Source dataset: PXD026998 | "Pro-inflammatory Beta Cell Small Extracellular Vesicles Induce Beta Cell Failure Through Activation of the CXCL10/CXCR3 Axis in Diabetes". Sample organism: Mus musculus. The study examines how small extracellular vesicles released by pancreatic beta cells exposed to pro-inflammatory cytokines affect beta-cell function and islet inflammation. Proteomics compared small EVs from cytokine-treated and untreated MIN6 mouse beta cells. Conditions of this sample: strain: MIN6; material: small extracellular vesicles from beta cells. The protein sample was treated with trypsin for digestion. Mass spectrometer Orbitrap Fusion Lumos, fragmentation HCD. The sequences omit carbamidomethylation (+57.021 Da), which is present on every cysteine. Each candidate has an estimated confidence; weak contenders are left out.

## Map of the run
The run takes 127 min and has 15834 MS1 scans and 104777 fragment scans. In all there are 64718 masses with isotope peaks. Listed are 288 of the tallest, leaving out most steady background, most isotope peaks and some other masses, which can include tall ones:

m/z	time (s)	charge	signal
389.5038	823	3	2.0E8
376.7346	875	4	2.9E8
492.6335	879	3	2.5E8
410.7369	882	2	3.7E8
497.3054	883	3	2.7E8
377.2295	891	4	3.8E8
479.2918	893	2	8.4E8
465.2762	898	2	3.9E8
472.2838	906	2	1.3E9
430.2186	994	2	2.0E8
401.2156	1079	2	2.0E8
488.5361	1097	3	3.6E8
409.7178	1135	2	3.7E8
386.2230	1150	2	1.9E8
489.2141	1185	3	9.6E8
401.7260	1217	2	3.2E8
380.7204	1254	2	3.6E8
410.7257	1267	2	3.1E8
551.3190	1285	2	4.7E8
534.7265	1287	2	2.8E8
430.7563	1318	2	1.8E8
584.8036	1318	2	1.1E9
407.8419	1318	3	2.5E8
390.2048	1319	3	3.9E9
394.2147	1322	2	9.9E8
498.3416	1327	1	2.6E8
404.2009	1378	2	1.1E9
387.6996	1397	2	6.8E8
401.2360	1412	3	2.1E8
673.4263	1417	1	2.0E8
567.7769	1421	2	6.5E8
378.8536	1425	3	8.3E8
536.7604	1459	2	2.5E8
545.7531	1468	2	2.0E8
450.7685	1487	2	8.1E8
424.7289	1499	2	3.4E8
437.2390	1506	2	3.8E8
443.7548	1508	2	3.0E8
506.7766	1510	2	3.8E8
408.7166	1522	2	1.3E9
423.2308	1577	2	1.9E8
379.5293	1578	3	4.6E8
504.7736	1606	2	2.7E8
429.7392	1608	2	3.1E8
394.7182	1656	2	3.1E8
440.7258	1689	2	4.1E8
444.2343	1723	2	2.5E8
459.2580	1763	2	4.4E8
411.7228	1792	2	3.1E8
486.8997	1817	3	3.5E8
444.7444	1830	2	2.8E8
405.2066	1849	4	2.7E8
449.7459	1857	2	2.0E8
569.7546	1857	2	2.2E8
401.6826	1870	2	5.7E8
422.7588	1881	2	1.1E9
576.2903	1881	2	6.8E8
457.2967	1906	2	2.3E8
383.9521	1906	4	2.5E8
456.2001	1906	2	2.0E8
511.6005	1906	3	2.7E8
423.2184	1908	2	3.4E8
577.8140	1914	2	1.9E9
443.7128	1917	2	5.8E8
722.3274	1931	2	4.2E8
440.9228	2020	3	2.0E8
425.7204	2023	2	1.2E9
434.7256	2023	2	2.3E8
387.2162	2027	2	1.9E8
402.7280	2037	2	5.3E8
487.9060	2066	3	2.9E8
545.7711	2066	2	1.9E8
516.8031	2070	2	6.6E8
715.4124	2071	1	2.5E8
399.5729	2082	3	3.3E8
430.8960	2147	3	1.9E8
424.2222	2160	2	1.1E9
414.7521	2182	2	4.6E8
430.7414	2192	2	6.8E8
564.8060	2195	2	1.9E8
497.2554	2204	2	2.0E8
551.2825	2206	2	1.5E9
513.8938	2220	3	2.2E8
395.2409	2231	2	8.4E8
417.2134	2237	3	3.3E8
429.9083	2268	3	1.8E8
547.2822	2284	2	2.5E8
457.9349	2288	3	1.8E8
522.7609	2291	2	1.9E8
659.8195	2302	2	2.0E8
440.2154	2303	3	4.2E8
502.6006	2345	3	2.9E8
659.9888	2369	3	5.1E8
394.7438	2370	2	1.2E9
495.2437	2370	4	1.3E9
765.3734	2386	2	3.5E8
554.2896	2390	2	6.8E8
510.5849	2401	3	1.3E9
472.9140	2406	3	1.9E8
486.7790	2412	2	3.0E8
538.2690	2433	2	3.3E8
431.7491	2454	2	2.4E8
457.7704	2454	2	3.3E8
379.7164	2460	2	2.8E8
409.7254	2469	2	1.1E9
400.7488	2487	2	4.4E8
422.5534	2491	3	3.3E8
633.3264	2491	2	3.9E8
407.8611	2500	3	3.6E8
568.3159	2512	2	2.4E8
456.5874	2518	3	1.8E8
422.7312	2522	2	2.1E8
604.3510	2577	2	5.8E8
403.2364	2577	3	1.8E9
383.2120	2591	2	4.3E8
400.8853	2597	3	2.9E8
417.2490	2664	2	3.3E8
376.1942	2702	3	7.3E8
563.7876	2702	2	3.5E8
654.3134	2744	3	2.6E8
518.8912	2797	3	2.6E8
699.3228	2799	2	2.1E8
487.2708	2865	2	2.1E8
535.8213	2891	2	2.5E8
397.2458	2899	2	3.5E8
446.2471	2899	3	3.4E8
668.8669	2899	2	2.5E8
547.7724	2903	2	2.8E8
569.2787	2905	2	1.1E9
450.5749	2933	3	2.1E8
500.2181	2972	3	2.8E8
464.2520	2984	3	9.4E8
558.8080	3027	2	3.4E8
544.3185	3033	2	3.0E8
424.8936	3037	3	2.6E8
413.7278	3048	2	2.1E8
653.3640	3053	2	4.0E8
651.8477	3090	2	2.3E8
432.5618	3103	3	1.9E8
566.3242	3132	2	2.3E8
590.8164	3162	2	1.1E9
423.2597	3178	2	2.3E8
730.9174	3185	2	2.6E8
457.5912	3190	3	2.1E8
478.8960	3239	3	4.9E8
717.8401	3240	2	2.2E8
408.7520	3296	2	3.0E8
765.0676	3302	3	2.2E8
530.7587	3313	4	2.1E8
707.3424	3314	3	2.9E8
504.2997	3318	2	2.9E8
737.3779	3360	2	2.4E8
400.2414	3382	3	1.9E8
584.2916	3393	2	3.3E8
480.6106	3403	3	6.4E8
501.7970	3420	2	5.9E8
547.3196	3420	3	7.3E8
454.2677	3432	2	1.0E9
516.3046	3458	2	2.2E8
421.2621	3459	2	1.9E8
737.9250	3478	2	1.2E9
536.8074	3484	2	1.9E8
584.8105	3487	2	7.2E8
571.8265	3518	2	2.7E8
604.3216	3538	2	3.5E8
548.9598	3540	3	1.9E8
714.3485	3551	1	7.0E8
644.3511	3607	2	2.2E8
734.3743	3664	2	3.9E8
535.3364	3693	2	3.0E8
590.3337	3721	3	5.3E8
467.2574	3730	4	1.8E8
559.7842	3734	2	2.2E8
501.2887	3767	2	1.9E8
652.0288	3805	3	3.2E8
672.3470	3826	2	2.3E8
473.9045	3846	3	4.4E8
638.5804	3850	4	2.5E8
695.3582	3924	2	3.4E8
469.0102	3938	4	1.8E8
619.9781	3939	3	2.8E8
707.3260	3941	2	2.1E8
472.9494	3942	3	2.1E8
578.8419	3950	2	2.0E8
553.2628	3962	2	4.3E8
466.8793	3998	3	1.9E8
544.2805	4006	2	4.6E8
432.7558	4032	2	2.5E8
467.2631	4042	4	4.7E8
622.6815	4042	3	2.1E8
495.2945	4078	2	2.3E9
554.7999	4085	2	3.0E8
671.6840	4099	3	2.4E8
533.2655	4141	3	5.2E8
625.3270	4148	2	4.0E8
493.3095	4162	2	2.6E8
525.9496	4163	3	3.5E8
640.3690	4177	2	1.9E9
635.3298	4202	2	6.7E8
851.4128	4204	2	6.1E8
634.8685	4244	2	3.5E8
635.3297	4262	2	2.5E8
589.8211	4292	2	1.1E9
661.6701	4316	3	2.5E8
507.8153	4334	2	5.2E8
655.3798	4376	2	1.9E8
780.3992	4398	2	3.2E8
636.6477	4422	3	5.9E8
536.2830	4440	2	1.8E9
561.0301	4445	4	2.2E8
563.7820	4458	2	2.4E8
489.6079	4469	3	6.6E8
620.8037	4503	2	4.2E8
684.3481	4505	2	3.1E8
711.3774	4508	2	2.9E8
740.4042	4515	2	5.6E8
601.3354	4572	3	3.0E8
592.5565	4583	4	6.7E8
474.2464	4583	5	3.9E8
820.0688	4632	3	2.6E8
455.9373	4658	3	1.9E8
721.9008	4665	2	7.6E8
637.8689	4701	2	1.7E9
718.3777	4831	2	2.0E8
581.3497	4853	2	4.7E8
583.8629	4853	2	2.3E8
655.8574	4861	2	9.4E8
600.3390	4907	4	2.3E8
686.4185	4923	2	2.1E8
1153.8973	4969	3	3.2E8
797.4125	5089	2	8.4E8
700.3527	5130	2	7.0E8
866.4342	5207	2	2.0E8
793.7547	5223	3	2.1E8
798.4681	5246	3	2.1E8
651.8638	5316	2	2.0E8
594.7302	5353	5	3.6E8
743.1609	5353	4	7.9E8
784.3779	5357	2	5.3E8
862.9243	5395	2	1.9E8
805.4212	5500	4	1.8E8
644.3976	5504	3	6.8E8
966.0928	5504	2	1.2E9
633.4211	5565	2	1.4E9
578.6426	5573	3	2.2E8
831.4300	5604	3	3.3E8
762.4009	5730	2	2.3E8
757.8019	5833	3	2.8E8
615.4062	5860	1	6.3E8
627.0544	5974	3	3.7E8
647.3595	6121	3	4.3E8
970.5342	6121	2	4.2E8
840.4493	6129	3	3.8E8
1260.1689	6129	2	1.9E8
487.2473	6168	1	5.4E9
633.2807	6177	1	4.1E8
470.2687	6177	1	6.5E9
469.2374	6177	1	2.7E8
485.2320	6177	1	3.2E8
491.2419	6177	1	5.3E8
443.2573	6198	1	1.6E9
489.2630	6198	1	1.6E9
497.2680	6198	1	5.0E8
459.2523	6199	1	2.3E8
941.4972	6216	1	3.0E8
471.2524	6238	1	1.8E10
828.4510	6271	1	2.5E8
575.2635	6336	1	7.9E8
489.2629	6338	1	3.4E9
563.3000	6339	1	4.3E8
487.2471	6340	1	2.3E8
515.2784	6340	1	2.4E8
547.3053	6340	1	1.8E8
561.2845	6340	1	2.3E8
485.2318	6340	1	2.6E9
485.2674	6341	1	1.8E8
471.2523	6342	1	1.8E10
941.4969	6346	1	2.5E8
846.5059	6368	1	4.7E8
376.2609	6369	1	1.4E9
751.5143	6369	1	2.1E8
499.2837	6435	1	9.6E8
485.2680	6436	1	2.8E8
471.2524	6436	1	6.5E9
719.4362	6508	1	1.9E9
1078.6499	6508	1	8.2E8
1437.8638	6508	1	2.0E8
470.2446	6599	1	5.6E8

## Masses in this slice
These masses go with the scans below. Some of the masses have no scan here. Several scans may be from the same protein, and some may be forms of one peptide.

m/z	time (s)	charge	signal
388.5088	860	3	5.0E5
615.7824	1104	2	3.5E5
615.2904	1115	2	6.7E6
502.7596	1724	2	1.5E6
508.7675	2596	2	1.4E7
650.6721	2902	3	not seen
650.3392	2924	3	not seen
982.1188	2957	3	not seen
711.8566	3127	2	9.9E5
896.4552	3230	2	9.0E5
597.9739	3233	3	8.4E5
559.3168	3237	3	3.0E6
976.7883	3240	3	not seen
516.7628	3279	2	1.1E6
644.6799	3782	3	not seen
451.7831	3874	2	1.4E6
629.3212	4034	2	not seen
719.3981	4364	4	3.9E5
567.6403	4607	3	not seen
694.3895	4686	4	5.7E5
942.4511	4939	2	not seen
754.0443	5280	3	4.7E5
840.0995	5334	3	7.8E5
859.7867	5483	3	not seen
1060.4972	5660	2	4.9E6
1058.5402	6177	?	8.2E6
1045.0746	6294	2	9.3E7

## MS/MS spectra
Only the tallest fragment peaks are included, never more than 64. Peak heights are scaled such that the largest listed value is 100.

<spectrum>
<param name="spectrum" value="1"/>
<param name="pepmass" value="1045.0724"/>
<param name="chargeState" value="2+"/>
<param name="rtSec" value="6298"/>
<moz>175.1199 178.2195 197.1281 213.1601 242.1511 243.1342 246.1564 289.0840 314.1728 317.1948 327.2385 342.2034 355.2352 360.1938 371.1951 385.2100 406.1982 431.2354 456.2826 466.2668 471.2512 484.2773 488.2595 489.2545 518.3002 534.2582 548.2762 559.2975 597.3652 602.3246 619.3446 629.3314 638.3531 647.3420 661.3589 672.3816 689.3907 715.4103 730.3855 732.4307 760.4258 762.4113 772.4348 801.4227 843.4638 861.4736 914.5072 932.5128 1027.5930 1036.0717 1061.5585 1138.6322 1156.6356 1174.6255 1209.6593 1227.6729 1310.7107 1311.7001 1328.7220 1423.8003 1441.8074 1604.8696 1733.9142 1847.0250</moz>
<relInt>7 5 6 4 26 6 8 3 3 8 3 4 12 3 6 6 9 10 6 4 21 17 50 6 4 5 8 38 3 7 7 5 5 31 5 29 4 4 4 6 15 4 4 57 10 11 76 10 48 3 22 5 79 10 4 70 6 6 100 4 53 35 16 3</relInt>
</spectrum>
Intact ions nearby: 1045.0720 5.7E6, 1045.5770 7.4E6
What each peak is:
175.1199 y1
242.1511 b3
246.1564 y2
327.2385 a4
355.2352 b4
456.2826 b5
518.3002 y5
629.3314 y6-18
647.3420 y6
760.4258 y7
1036.0717 p-18(2+)
1311.7001 b13-18
Peptide: VAALTFEANVLAELEKSGAR
Estimated probability: 0.90
Source protein: Ras-related protein Rab-34 (Q3TV85)

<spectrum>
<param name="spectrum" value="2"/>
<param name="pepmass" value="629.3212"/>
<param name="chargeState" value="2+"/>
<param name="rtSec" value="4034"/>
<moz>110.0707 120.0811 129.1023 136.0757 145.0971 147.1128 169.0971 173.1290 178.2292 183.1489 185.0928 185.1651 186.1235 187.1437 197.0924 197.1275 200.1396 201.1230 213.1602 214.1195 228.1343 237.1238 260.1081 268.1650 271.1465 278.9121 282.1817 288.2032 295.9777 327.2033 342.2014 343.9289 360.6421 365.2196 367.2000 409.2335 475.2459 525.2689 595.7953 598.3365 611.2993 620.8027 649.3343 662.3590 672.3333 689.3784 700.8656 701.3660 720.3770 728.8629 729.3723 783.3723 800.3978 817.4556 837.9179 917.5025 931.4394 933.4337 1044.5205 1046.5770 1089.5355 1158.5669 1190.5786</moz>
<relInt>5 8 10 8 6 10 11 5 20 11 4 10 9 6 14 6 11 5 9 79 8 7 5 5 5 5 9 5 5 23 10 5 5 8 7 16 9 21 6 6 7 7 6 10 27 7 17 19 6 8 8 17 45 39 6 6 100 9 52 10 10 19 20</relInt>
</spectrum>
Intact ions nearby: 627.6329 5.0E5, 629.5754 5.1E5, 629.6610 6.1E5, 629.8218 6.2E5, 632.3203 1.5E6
What each peak is:
120.0811 immonium F
129.1023 y1-18
136.0757 immonium Y
147.1128 y1
186.1235 a2
197.0924 b2-17
200.1396 int. NI-28
214.1195 b2
228.1343 int. NI
260.1081 int. MQ
327.2033 b3
367.2000 y3
525.2689 y5
620.8027 p-17(2+)
672.3333 y6
783.3723 y7-17
800.3978 y7
931.4394 y8
1044.5205 y9
1158.5669 y10
Peptide: VNIMQFGTGYK
Estimated probability: 0.99
Source protein: Protein mono-ADP-ribosyltransferase PARP4 (Parp4, E9PYK3)

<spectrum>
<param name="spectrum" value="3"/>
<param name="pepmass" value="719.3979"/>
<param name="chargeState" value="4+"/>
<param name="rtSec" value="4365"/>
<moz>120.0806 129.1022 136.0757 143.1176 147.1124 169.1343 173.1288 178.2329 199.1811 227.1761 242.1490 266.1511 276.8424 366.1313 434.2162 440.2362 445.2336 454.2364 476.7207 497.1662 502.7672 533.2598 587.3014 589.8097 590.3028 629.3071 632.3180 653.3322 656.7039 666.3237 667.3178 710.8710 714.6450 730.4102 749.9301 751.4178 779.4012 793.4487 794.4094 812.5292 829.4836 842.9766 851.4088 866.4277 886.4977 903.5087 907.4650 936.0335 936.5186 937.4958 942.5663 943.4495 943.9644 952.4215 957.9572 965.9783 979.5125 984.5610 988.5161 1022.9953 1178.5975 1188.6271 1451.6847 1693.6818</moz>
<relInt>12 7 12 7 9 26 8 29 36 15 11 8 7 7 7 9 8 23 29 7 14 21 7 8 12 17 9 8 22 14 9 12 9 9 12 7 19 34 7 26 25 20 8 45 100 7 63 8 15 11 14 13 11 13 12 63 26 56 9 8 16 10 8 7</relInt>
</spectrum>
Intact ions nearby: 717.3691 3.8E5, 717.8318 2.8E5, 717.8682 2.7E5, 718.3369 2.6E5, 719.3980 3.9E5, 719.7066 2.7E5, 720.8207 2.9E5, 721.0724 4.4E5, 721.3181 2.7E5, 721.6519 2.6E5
What each peak is:
129.1022 y1-18
147.1124 y1
173.1288 a2
445.2336 b9-18(2+)
454.2364 b9(2+)
502.7672 b10(2+)
587.3014 b12-17(2+)
656.7039 y19(3+)
666.3237 b7
749.9301 y14(2+)
751.4178 a8
779.4012 b8
793.4487 y15(2+)
812.5292 y8
842.9766 y16(2+)
886.4977 y17(2+)
907.4650 b9
936.0335 y18(2+)
984.5610 y19(2+)
Peptide: LSDGHGVLQPVSVSSEVNEKPSLLLAAK
Estimated probability: 0.90
Source protein: Protein mono-ADP-ribosyltransferase PARP4 (Parp4, E9PYK3)
Another precursor seems to contribute: YSDMIVAAIQAEK, 2+, precursor 719.87. Ions: b3 366.1313, y7 730.4102, y8 829.4836, y9 942.5663, y11 1188.6271

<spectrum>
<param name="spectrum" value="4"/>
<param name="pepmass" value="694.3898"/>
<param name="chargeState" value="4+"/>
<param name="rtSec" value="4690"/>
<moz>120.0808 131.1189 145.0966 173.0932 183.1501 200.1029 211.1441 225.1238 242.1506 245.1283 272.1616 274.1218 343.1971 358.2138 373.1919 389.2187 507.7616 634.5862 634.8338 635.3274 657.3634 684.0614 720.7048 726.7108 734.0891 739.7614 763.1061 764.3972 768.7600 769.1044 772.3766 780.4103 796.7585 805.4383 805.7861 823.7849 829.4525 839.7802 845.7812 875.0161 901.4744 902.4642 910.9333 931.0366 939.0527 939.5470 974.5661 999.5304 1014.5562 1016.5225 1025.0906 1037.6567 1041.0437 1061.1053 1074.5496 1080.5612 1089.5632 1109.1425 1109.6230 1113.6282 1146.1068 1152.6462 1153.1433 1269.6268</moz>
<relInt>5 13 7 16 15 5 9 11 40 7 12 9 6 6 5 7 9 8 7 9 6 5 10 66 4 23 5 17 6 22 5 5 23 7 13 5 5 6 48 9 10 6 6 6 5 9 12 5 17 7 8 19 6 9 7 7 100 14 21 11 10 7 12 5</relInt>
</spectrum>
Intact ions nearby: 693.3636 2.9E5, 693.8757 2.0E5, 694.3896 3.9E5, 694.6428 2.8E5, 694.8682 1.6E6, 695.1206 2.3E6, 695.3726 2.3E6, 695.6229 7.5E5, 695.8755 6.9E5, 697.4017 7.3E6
What each peak is:
120.0808 immonium F
145.0966 a2
173.0932 b2
272.1616 b3
343.1971 b4
739.7614 y20(3+)
768.7600 y21(3+)
875.0161 y15(2+)
939.0527 y16(2+)
939.5470 y16(2+)+i
974.5661 y17(2+)
1025.0906 y18(2+)
1037.6567 y9
1109.1425 y20(2+)
1152.6462 y21(2+)
1153.1433 y21(2+)+i
Peptide: TAVAQSPATAQSLNFHLPLSVRPQLK
Estimated probability: 0.90
Source protein: Protein mono-ADP-ribosyltransferase PARP4 (Parp4, E9PYK3)

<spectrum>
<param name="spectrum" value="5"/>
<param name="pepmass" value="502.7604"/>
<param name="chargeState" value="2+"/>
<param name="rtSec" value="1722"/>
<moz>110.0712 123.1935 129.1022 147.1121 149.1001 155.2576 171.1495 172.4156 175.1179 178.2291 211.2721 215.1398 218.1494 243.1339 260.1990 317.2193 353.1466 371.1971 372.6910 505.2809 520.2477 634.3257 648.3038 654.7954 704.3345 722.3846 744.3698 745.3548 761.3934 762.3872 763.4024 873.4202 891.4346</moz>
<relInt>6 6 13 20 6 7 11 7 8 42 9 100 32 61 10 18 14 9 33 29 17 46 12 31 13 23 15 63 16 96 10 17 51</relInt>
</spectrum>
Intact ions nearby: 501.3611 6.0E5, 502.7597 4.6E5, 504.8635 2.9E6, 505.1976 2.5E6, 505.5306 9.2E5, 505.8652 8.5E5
What each peak is:
129.1022 y1-18
147.1121 y1
215.1398 a2
218.1494 y2
243.1339 b2
317.2193 y3
371.1971 b3
372.6910 y7-18(2+)
505.2809 y5
634.3257 y6
744.3698 y7-18
745.3548 y7-17
762.3872 y7
873.4202 y8-18
891.4346 y8
Peptide: LEQEGMVAK
Estimated probability: 0.99
Source protein: Protein mono-ADP-ribosyltransferase PARP4 (Parp4, E9PYK3)

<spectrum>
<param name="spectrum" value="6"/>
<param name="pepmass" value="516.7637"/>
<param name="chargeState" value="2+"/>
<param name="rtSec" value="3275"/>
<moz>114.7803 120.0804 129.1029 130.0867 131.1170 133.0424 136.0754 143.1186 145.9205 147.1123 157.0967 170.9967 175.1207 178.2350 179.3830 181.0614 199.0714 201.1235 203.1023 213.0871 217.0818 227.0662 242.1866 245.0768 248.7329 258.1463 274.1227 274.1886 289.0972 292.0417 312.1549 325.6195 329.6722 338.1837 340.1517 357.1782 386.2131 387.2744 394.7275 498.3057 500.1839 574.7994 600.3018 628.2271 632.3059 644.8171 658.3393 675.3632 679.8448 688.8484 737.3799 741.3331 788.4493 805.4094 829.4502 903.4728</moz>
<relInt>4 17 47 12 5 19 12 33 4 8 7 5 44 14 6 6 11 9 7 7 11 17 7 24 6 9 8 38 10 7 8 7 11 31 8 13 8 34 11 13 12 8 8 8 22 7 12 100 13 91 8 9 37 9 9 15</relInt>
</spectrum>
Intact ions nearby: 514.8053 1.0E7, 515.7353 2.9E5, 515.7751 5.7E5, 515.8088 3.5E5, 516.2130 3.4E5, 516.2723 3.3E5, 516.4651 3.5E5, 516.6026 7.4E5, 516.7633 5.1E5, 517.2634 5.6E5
What each peak is:
133.0424 immonium C(cam)
175.1207 y1
217.0818 a2
227.0662 b2-18
245.0768 b2
274.1227 int. LC
274.1886 y2
289.0972 int. CQ
329.6722 y5-17(2+)
338.1837 y5(2+)
340.1517 b3-18
386.2131 y6-17(2+)
387.2744 y3
394.7275 y6(2+)
498.3057 y4-17
500.1839 b4-18
658.3393 y5-17
675.3632 y5
741.3331 b6-18
788.4493 y6
903.4728 y7
Peptide: EDLCQLVR
Estimated probability: 0.99
Source protein: Protein mono-ADP-ribosyltransferase PARP4 (Parp4, E9PYK3)

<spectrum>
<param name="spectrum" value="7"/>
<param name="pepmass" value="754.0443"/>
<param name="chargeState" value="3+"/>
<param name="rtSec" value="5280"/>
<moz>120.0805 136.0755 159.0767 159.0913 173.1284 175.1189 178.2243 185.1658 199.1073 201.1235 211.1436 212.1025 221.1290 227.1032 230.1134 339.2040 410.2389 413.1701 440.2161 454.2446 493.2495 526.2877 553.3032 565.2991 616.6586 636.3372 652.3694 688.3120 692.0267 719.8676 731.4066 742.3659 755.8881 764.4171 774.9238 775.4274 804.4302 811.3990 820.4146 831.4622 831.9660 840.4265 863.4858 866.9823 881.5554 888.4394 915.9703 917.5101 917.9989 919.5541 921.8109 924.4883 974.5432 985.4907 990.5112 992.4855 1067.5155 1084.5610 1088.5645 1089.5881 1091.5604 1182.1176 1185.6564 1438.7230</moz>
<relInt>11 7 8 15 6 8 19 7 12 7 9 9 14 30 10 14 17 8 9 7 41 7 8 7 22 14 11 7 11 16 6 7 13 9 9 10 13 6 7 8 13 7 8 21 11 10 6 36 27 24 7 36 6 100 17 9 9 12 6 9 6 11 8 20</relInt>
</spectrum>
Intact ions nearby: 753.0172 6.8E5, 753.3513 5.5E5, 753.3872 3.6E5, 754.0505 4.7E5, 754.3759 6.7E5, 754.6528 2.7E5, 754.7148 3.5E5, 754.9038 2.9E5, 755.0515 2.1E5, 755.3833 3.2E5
What each peak is:
120.0805 immonium F
159.0767 a2
159.0913 immonium W
175.1189 y1
339.2040 int. PLQ
413.1701 b4
454.2446 int. PAWV
493.2495 y8(2+)
565.2991 int. PEPLQ
636.3372 int. PEPLQA
688.3120 y5
692.0267 y18(3+)
719.8676 y12(2+)
888.4394 y7
915.9703 y16-17(2+)
924.4883 y16(2+)
985.4907 y8
1084.5610 y9
1438.7230 y12
Peptide: DAPEPLQAPAWVPSLFHNDR
Estimated probability: 0.90
Source protein: Protein mono-ADP-ribosyltransferase PARP4 (Parp4, E9PYK3)

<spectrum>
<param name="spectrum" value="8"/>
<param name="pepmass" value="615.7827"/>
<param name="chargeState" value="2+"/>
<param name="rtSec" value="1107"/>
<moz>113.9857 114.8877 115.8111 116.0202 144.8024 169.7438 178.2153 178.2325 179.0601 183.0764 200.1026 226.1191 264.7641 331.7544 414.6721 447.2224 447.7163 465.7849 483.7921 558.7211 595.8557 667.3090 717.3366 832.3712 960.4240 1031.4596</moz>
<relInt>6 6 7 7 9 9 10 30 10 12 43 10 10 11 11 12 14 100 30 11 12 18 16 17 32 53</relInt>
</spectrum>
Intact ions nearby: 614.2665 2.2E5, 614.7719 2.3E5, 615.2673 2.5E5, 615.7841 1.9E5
What each peak is:
183.0764 b2-17
200.1026 b2
717.3366 y6
832.3712 y7
960.4240 y9
1031.4596 y10
Peptide: AQAGAN[+0.9840]TRPCPS
Estimated probability: 0.85
Other possibilities: other (0.15)

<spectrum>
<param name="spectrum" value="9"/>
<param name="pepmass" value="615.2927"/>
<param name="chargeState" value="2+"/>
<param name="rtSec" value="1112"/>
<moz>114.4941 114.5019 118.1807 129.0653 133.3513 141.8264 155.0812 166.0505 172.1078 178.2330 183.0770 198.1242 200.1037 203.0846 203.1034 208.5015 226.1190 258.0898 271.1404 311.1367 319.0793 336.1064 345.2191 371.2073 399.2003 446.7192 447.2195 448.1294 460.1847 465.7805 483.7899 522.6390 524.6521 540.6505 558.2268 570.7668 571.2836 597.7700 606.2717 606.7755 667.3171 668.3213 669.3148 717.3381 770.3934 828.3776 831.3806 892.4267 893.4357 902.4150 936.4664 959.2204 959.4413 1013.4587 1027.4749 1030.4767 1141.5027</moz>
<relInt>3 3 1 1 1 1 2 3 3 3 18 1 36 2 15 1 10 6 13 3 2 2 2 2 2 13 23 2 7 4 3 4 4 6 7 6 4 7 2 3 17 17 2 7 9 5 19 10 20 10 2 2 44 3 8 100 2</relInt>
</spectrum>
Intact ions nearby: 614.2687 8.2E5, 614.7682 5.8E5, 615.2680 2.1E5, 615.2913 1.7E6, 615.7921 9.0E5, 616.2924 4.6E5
Relative to scan 8, this peptide measures about 0.98 Da lighter. Shared peaks include scan 8's b2 and y6. Moved by the same mass: scan 8's y7 to 831.3806, y9 to 959.4413, y10 to 1030.4767.
What each peak is:
129.0653 int. AG
172.1078 a2
183.0770 b2-17
200.1037 b2
203.1034 y2
258.0898 int. PC
271.1404 b3
311.1367 b4-17
371.2073 a5
399.2003 b5
460.1847 y4
570.7668 y11-18(2+)
606.7755 p-17(2+)
717.3381 y6
770.3934 b8
831.3806 y7
902.4150 y8
959.4413 y9
1013.4587 y10-17
1027.4749 b10
1030.4767 y10
1141.5027 y11-17
Peptide: AQAGANTRPCPS
Estimated probability: 0.99

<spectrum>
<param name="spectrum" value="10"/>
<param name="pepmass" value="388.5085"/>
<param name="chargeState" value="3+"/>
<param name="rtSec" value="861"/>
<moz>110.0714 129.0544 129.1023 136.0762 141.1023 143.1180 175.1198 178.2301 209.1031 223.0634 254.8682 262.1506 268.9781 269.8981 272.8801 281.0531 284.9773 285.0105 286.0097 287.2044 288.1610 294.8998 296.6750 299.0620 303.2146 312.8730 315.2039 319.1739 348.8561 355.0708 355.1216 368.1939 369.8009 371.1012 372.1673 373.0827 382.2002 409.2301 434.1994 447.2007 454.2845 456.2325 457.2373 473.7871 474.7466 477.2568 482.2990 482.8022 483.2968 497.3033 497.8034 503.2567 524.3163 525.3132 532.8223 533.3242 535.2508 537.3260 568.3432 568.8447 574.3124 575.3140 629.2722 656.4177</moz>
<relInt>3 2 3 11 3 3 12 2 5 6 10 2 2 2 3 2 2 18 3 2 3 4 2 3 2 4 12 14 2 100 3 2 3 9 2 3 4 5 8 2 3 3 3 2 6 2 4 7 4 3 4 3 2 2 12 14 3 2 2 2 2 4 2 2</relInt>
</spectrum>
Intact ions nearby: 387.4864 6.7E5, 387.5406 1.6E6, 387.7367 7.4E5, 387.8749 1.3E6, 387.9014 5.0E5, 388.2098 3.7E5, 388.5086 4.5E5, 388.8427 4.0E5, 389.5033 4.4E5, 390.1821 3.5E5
What each peak is:
110.0714 immonium H
136.0762 immonium Y
175.1198 y1
262.1506 y2
319.1739 y3
372.1673 b3
434.1994 y4
535.2508 y5
629.2722 b6
Peptide: YAHAGETDGSR
Estimated probability: 0.99
Source protein: Protein mono-ADP-ribosyltransferase PARP4 (Parp4, E9PYK3)

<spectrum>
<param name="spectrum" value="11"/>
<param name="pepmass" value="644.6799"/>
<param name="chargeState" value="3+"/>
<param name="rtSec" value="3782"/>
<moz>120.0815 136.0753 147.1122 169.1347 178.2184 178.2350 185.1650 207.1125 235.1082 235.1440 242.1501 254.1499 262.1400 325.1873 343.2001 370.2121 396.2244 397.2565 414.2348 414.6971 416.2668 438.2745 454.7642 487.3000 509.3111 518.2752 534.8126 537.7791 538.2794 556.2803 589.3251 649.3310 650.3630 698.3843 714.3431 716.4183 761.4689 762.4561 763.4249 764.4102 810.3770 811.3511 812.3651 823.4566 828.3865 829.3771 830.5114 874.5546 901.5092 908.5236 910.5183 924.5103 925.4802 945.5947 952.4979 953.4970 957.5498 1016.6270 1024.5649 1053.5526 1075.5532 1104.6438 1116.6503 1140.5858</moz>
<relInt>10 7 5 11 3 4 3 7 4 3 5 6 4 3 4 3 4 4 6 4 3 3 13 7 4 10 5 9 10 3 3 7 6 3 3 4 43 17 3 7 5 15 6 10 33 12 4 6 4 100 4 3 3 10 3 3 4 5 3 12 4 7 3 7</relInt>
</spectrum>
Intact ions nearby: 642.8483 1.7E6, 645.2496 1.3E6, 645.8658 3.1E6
What each peak is:
147.1122 y1
242.1501 b3
370.2121 b4
397.2565 y3
454.7642 y8(2+)
649.3310 int. PLDSVH
698.3843 y6
714.3431 b8
810.3770 b9-18
828.3865 b9
908.5236 y8
1104.6438 y10
Peptide: AGLQDASANPVPLDSVHIK
Estimated probability: 0.99
Source protein: Protein mono-ADP-ribosyltransferase PARP4 (Parp4, E9PYK3)

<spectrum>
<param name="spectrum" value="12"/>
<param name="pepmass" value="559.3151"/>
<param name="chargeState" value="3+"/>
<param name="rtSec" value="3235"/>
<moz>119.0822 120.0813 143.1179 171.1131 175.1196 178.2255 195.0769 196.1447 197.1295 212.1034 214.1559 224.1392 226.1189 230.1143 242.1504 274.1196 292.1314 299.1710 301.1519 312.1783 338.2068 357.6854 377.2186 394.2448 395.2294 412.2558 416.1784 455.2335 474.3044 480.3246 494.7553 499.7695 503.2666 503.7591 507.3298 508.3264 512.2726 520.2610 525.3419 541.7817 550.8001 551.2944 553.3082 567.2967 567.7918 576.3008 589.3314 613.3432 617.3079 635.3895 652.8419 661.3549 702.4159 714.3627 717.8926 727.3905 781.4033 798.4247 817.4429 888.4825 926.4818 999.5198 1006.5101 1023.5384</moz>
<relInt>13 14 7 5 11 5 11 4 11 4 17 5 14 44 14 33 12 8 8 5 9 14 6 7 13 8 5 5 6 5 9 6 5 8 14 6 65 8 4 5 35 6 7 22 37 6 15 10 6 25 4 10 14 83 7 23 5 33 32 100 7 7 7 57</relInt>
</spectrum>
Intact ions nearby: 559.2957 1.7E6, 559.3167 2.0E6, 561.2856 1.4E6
What each peak is:
143.1179 int. LG-28
171.1131 int. LG
175.1196 y1
214.1559 a2
224.1392 b2-18
226.1189 int. QP
242.1504 b2
299.1710 int. GIQ
312.1783 y2
338.2068 b3-17
394.2448 b4-18
395.2294 b4-17
412.2558 b4
455.2335 y8-17(2+)
503.2666 y9-18(2+)
503.7591 y9-17(2+)
507.3298 b5-18
512.2726 y9(2+)
525.3419 b5
553.3082 p-18(3+)
567.2967 y10-18(2+)
567.7918 y10-17(2+)
576.3008 y10(2+)
613.3432 y5
635.3895 b6-18
652.8419 y12-17(2+)
661.3549 y12(2+)
717.8926 y13(2+)
727.3905 y6
781.4033 y7-17
798.4247 y7
926.4818 y8
1006.5101 y9-17
1023.5384 y9
Peptide: QLLGIQPQANTSLHR
Estimated probability: 0.99
Source protein: Protein mono-ADP-ribosyltransferase PARP4 (Parp4, E9PYK3)

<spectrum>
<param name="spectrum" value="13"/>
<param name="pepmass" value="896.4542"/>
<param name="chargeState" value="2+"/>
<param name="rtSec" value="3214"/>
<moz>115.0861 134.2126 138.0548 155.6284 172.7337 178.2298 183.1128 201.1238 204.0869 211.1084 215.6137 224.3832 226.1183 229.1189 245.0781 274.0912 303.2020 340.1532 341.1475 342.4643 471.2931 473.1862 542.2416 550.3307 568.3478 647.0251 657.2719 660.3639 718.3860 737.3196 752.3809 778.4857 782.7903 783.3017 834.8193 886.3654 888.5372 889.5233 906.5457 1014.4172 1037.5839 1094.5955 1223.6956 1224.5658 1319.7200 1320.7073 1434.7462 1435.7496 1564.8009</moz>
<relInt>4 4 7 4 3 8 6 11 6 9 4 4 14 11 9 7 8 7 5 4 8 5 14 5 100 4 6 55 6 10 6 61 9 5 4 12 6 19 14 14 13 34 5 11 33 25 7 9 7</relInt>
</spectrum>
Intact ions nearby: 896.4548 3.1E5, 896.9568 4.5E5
What each peak is:
201.1238 a2
211.1084 b2-18
226.1183 int. PQ
229.1189 b2
245.0781 int. ED
303.2020 y3
340.1532 b3-18
341.1475 int. DPQ
471.2931 y5
473.1862 b4
542.2416 int. PQGMQ
568.3478 y6
660.3639 y13(2+)
737.3196 b7-18
778.4857 y8
886.3654 b8
889.5233 y9-17
906.5457 y9
1014.4172 b9
1037.5839 y10
1224.5658 b11
1319.7200 y13
1434.7462 y14
1435.7496 y14+i
Peptide: EVEDPQGMQPLPPAGVK
Estimated probability: 0.99
Source protein: Insulin II (Ins2, D3Z596)

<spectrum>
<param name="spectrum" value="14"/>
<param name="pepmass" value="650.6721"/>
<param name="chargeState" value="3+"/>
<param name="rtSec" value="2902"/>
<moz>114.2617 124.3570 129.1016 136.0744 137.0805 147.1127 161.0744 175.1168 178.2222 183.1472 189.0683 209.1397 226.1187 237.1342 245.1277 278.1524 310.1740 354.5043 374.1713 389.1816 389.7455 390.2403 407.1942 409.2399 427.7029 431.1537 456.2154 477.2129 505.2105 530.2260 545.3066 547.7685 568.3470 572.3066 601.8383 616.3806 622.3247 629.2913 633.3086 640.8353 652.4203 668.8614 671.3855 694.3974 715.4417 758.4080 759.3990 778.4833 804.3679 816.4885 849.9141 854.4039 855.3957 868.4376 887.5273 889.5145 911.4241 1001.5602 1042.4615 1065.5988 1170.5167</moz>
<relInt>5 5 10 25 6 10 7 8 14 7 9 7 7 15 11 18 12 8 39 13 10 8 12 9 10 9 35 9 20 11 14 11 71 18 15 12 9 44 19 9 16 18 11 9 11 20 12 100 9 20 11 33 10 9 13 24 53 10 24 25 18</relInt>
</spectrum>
What each peak is:
129.1016 y1-18
147.1127 y1
161.0744 int. GM-28
189.0683 int. GM
226.1187 int. PQ
389.7455 y8(2+)
427.7029 b7(2+)
456.2154 b8(2+)
568.3470 y6
629.2913 b5
778.4833 y8
854.4039 b7
889.5145 y9-17
911.4241 b8
1042.4615 b9
1170.5167 b10
Peptide: REVEDPQGMQPLPPAGVK at M+2
Estimated probability: 0.90
Source protein: Insulin II (Ins2, D3Z596)

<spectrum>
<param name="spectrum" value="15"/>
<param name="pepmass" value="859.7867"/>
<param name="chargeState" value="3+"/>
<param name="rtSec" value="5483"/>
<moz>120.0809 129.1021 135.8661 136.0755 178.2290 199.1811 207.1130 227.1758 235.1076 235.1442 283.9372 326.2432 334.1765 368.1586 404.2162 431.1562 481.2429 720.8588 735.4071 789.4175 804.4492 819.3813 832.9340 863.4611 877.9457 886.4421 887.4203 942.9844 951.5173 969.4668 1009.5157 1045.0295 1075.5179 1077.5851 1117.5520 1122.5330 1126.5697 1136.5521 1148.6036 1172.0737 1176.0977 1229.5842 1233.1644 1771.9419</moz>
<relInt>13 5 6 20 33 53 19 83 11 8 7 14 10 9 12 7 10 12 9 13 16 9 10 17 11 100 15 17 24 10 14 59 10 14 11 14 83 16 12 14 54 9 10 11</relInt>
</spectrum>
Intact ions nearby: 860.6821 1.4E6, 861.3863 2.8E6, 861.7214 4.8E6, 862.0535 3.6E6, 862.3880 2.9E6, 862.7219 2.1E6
What each peak is:
120.0809 immonium F
129.1021 y1-18
136.0755 immonium Y
199.1811 a2
227.1758 b2
326.2432 b3
368.1586 int. YGF
404.2162 y3
481.2429 int. YGFI
735.4071 y6
863.4611 y7
886.4421 y15(2+)
942.9844 y16(2+)
1045.0295 y18(2+)
1077.5851 y9
1117.5520 y19-18(2+)
1126.5697 y19(2+)
1176.0977 y20(2+)
Peptide: LLVYGFIPHCTQATLQAFIQEK
Estimated probability: 0.90
Source protein: Protein mono-ADP-ribosyltransferase PARP4 (Parp4, E9PYK3)

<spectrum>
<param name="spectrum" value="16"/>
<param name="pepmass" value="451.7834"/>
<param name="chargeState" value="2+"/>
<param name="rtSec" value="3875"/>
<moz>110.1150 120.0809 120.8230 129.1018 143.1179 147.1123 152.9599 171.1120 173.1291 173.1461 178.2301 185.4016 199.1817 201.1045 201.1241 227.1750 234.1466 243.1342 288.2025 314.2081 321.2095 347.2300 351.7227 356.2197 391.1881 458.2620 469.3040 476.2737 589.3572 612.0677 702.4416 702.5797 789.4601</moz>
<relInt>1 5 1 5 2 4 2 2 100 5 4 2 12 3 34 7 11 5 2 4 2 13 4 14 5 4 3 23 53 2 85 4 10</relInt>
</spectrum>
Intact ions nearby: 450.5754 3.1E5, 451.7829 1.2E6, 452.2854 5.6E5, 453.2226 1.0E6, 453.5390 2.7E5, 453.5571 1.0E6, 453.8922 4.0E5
What each peak is:
129.1018 y1-18
147.1123 y1
173.1291 a2
199.1817 int. LI-28
201.1241 b2
227.1750 int. LI
234.1466 y2
243.1342 int. IE
314.2081 b3
347.2300 y3
351.7227 y6(2+)
356.2197 int. IIE
458.2620 y4-18
469.3040 int. LIIE
476.2737 y4
589.3572 y5
702.4416 y6
Peptide: SLIIELSK
Estimated probability: 0.99
Source protein: Protein mono-ADP-ribosyltransferase PARP4 (Parp4, E9PYK3)

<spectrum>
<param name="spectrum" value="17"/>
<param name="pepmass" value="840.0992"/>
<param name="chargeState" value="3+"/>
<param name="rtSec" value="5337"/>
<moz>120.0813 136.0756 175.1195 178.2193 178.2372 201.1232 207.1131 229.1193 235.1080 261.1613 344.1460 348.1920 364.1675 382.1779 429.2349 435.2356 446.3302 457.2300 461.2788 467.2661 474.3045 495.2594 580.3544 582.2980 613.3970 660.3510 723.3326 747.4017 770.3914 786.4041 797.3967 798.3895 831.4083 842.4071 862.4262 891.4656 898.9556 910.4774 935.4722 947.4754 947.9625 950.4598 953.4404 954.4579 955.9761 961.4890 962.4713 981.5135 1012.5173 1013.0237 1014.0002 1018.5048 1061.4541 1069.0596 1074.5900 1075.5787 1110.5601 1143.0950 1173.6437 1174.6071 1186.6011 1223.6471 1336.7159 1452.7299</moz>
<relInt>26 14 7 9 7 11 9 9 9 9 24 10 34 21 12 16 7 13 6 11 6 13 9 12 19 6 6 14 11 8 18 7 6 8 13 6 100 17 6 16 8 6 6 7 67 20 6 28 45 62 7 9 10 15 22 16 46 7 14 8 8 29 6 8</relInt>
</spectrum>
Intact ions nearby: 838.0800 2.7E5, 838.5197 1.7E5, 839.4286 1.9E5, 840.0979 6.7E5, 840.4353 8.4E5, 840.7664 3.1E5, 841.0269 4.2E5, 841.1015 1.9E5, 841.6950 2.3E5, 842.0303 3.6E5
What each peak is:
120.0813 immonium F
175.1195 y1
201.1232 int. LS
207.1131 a2
235.1080 b2
261.1613 int. FL
348.1920 int. SFL
364.1675 b3-18
382.1779 b3
461.2788 int. SFLL
467.2661 a4
474.3045 y4
495.2594 b4
747.4017 y7
770.3914 b13-18(2+)
786.4041 y14(2+)
862.4262 y8
898.9556 y16(2+)
947.4754 y17-17(2+)
955.9761 y17(2+)
961.4890 y9
1012.5173 y18(2+)
1013.0237 y18(2+)+i
1014.0002 b18-18(2+)
1069.0596 y19(2+)
1074.5900 y10
1173.6437 y11
Peptide: FSFLLNPQCTHVIVDSADVLSR
Estimated probability: 0.99
Source protein: Protein mono-ADP-ribosyltransferase PARP4 (Parp4, E9PYK3)

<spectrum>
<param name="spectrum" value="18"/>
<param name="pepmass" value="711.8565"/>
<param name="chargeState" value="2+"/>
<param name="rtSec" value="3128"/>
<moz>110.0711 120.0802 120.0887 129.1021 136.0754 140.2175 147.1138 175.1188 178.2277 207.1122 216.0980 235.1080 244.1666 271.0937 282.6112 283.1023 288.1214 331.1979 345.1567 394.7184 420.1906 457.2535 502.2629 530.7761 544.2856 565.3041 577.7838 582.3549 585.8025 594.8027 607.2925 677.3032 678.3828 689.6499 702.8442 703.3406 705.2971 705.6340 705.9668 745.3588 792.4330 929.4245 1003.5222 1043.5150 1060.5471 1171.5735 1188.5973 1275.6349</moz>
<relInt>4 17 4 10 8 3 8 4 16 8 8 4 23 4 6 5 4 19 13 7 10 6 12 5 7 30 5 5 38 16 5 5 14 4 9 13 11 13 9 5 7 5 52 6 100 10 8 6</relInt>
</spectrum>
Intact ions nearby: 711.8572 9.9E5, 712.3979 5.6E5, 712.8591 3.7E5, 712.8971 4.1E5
What each peak is:
120.0802 immonium F
129.1021 y1-18
147.1138 y1
207.1122 a2
216.0980 int. SQ
235.1080 b2
244.1666 y2
331.1979 y3
345.1567 b3-18
420.1906 b4
502.2629 y9(2+)
530.7761 y10(2+)
565.3041 y5
585.8025 y11-18(2+)
594.8027 y11(2+)
678.3828 y6
702.8442 p-18(2+)
703.3406 p-17(2+)
792.4330 y7
1003.5222 y9
1043.5150 y10-17
1060.5471 y10
1171.5735 y11-17
1188.5973 y11
1275.6349 y12
Peptide: FSQGPNNISFSPK
Estimated probability: 0.99
Source protein: Protein mono-ADP-ribosyltransferase PARP4 (Parp4, E9PYK3)

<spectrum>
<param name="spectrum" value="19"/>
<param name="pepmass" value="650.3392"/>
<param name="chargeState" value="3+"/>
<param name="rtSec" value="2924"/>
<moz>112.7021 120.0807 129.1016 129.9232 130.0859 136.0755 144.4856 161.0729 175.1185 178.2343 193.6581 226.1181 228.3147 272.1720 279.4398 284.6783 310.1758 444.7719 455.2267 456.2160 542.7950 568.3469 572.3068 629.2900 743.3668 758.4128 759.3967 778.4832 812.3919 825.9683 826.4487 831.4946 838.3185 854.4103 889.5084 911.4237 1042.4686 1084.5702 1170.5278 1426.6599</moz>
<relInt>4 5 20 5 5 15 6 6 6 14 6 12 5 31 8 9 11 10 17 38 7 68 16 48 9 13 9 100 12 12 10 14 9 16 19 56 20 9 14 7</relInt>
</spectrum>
What each peak is:
129.1016 y1-18
130.0859 y1-17
226.1181 int. PQ
284.6783 y6(2+)
456.2160 b8(2+)
568.3469 y6
629.2900 b5
778.4832 y8
854.4103 b7
889.5084 y9-17
911.4237 b8
1042.4686 b9
1170.5278 b10
Peptide: REVEDPQGMQPLPPAGVK at M+1
Estimated probability: 0.90
Source protein: Insulin II (Ins2, D3Z596)

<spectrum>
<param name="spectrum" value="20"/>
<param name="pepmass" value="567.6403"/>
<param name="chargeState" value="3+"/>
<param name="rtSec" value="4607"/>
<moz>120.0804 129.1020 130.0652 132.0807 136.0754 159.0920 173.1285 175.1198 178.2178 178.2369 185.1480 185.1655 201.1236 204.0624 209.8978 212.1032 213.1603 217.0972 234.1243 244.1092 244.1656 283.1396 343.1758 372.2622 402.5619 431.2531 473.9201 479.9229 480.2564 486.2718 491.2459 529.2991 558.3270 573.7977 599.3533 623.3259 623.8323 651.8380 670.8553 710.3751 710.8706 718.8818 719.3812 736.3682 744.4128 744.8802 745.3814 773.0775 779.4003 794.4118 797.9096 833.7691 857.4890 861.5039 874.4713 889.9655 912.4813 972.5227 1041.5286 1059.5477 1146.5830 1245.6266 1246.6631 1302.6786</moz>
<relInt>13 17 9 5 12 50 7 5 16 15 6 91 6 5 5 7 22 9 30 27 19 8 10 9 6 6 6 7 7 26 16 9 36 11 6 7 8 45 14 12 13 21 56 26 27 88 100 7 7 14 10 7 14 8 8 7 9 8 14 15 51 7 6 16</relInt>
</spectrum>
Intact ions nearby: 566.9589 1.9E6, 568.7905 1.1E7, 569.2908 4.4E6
What each peak is:
129.1020 y1-18
159.0920 immonium W
185.1655 a2
213.1603 b2
244.1092 int. WG
244.1656 y2
343.1758 int. VWG
372.2622 y3
558.3270 y5
573.7977 y10(2+)
623.3259 y11(2+)
623.8323 y11(2+)+i
651.8380 y12(2+)
736.3682 y13-17(2+)
744.4128 y6
744.8802 y13(2+)
745.3814 y13(2+)+i
794.4118 y14(2+)
857.4890 y7
972.5227 y8
1041.5286 y9-18
1059.5477 y9
1146.5830 y10
1302.6786 y12
Peptide: LVWGVSSDLWGEKPK
Estimated probability: 0.99

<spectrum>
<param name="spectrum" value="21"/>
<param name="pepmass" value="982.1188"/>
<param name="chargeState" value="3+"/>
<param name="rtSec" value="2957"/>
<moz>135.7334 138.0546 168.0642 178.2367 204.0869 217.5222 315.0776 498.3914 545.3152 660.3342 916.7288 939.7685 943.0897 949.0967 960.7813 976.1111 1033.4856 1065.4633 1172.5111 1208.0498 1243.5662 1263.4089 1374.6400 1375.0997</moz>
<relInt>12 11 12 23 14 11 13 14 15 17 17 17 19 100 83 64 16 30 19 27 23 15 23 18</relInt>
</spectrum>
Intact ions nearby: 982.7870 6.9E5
What each peak is:
545.3152 y5
660.3342 y6
949.0967 y27(3+)
960.7813 p-64(3+)
976.1111 p-18(3+)
1065.4633 y20(2+)
1172.5111 y22(2+)
1208.0498 y23(2+)
1243.5662 y24(2+)
Peptide: VPFDAATLHTSTAMAAQHGM[+15.9949]DDDGRGQK
Estimated probability: 0.35
Other possibilities: VPFDAATLHTSTAM[+15.9949]AAQHGMDDDGRGQK (0.20); other (0.45)

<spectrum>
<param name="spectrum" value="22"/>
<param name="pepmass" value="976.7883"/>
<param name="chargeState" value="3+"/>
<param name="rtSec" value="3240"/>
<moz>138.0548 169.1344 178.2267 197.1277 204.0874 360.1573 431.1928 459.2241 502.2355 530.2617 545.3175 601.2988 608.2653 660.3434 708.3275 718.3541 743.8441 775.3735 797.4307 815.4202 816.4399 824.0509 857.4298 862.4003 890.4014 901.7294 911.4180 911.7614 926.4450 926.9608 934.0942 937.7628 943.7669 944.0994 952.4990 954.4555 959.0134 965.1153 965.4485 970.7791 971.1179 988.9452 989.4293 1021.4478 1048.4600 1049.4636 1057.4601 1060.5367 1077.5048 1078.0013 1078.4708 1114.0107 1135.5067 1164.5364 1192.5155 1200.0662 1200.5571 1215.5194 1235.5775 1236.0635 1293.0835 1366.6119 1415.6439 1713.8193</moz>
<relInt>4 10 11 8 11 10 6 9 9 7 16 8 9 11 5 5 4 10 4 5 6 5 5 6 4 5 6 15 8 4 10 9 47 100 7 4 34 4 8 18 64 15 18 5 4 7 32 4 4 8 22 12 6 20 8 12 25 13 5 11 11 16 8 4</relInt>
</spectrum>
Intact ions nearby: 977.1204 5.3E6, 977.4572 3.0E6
What each peak is:
169.1344 a2
197.1277 b2
360.1573 int. PFD
431.1928 int. PFDA
459.2241 b4
502.2355 int. PFDAA
530.2617 b5
545.3175 y5
601.2988 b6
608.2653 y11(2+)
660.3434 y6
775.3735 y7
797.4307 b8-18
815.4202 b8
857.4298 b17(2+)
890.4014 y8
911.4180 y26(3+)
943.7669 y27(3+)
944.0994 y27(3+)+i
952.4990 b9
954.4555 b19(2+)
970.7791 p-18(3+)
971.1179 p-17(3+)
988.9452 y19(2+)
1021.4478 y9
1048.4600 y20-18(2+)
1057.4601 y20(2+)
1077.5048 b21(2+)
1078.0013 b21(2+)+i
1078.4708 y10
1114.0107 y21(2+)
1164.5364 y22(2+)
1192.5155 b23(2+)
1200.0662 y23(2+)
1215.5194 y11
1235.5775 y24(2+)
1293.0835 y25(2+)
1366.6119 y26(2+)
1713.8193 b17
Peptide: VPFDAATLHTSTAMAAQHGMDDDGRGQK
Estimated probability: 0.99

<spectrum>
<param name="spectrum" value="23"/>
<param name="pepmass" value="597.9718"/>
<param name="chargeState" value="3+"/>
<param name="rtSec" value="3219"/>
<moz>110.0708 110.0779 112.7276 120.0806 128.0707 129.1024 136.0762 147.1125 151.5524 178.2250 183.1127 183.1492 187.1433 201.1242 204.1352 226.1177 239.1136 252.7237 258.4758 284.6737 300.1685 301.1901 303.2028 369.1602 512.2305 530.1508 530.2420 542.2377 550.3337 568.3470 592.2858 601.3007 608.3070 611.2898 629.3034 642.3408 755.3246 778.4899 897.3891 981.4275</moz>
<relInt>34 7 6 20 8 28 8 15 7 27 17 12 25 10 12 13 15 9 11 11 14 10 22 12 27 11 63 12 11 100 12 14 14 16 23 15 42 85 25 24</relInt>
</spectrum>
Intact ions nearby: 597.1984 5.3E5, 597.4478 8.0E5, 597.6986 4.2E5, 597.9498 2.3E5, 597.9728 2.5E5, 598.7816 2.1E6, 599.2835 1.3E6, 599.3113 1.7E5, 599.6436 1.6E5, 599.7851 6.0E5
The same neutral mass as scan 13, in a different charge state and at about the same time. Recurring here: scan 13's y3, y6 and y8.
What each peak is:
129.1024 y1-18
147.1125 y1
201.1242 a2
226.1177 int. PAG
284.6737 y6(2+)
303.2028 y3
542.2377 int. PQGMQ
568.3470 y6
592.2858 p-17(3+)
755.3246 b7
778.4899 y8
Peptide: EVEDPQGMQPLPPAGVK
Estimated probability: 0.90
Source protein: Insulin II (Ins2, D3Z596)

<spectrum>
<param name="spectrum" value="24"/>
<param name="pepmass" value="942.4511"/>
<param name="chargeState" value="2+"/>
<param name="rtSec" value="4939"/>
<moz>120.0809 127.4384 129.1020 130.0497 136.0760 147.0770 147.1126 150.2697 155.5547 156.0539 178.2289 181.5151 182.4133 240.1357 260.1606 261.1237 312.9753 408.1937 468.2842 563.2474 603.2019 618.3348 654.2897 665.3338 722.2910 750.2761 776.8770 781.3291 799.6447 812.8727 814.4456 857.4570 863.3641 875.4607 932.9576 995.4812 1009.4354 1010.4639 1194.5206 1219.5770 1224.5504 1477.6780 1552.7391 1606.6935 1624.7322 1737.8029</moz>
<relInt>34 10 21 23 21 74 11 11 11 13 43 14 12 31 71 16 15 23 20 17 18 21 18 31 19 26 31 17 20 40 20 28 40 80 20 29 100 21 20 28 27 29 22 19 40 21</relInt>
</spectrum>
What each peak is: none
Peptide: none found

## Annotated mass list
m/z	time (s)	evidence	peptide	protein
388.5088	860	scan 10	YAHAGETDGSR	Parp4
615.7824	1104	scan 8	AQAGAN[+0.9840]TRPCPS	-
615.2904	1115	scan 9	AQAGANTRPCPS	-
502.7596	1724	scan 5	LEQEGMVAK	Parp4
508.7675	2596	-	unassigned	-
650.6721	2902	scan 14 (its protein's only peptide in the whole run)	REVEDPQGMQPLPPAGVK at M+2	Ins2 (rests on one peptide)
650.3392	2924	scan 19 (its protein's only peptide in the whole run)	REVEDPQGMQPLPPAGVK at M+1	Ins2 (rests on one peptide)
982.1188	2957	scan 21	VPFDAATLHTSTAMAAQHGM[+15.9949]DDDGRGQK (only a guess)	-
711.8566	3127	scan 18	FSQGPNNISFSPK	Parp4
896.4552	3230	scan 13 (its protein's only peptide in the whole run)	EVEDPQGMQPLPPAGVK	Ins2 (rests on one peptide)
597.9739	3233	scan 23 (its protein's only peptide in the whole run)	EVEDPQGMQPLPPAGVK	Ins2 (rests on one peptide)
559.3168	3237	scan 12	QLLGIQPQANTSLHR	Parp4
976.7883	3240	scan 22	VPFDAATLHTSTAMAAQHGMDDDGRGQK	-
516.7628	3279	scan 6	EDLCQLVR	Parp4
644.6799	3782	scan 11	AGLQDASANPVPLDSVHIK	Parp4
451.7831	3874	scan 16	SLIIELSK	Parp4
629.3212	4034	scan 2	VNIMQFGTGYK	Parp4
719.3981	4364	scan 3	LSDGHGVLQPVSVSSEVNEKPSLLLAAK	Parp4
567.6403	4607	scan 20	LVWGVSSDLWGEKPK	-
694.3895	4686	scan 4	TAVAQSPATAQSLNFHLPLSVRPQLK	Parp4
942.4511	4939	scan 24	unassigned	-
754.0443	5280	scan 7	DAPEPLQAPAWVPSLFHNDR	Parp4
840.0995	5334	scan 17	FSFLLNPQCTHVIVDSADVLSR	Parp4
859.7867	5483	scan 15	LLVYGFIPHCTQATLQAFIQEK	Parp4
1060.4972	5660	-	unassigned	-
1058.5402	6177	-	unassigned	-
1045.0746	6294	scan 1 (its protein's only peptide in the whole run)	VAALTFEANVLAELEKSGAR	Ras-related protein Rab-34 (Q3TV85) (rests on one peptide)

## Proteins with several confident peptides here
- Scans 2, 3, 4, 5, 6, 7, 10, 11, 12, 15, 16, 17 and 18: 13 peptides of Protein mono-ADP-ribosyltransferase PARP4 (Parp4, E9PYK3). These scans cover residues 37-58, 340-347, 481-491, 604-622, 905-915, 1057-1098, 1150-1157, 1228-1255, 1277-1302, 1673-1685, 1886-1894 and 1948-1962 of its 1969 residues.
- Scans 13, 14, 19 and 23: 2 peptides of Insulin II (Ins2, D3Z596). These scans cover residues 56-73 of its 79 residues.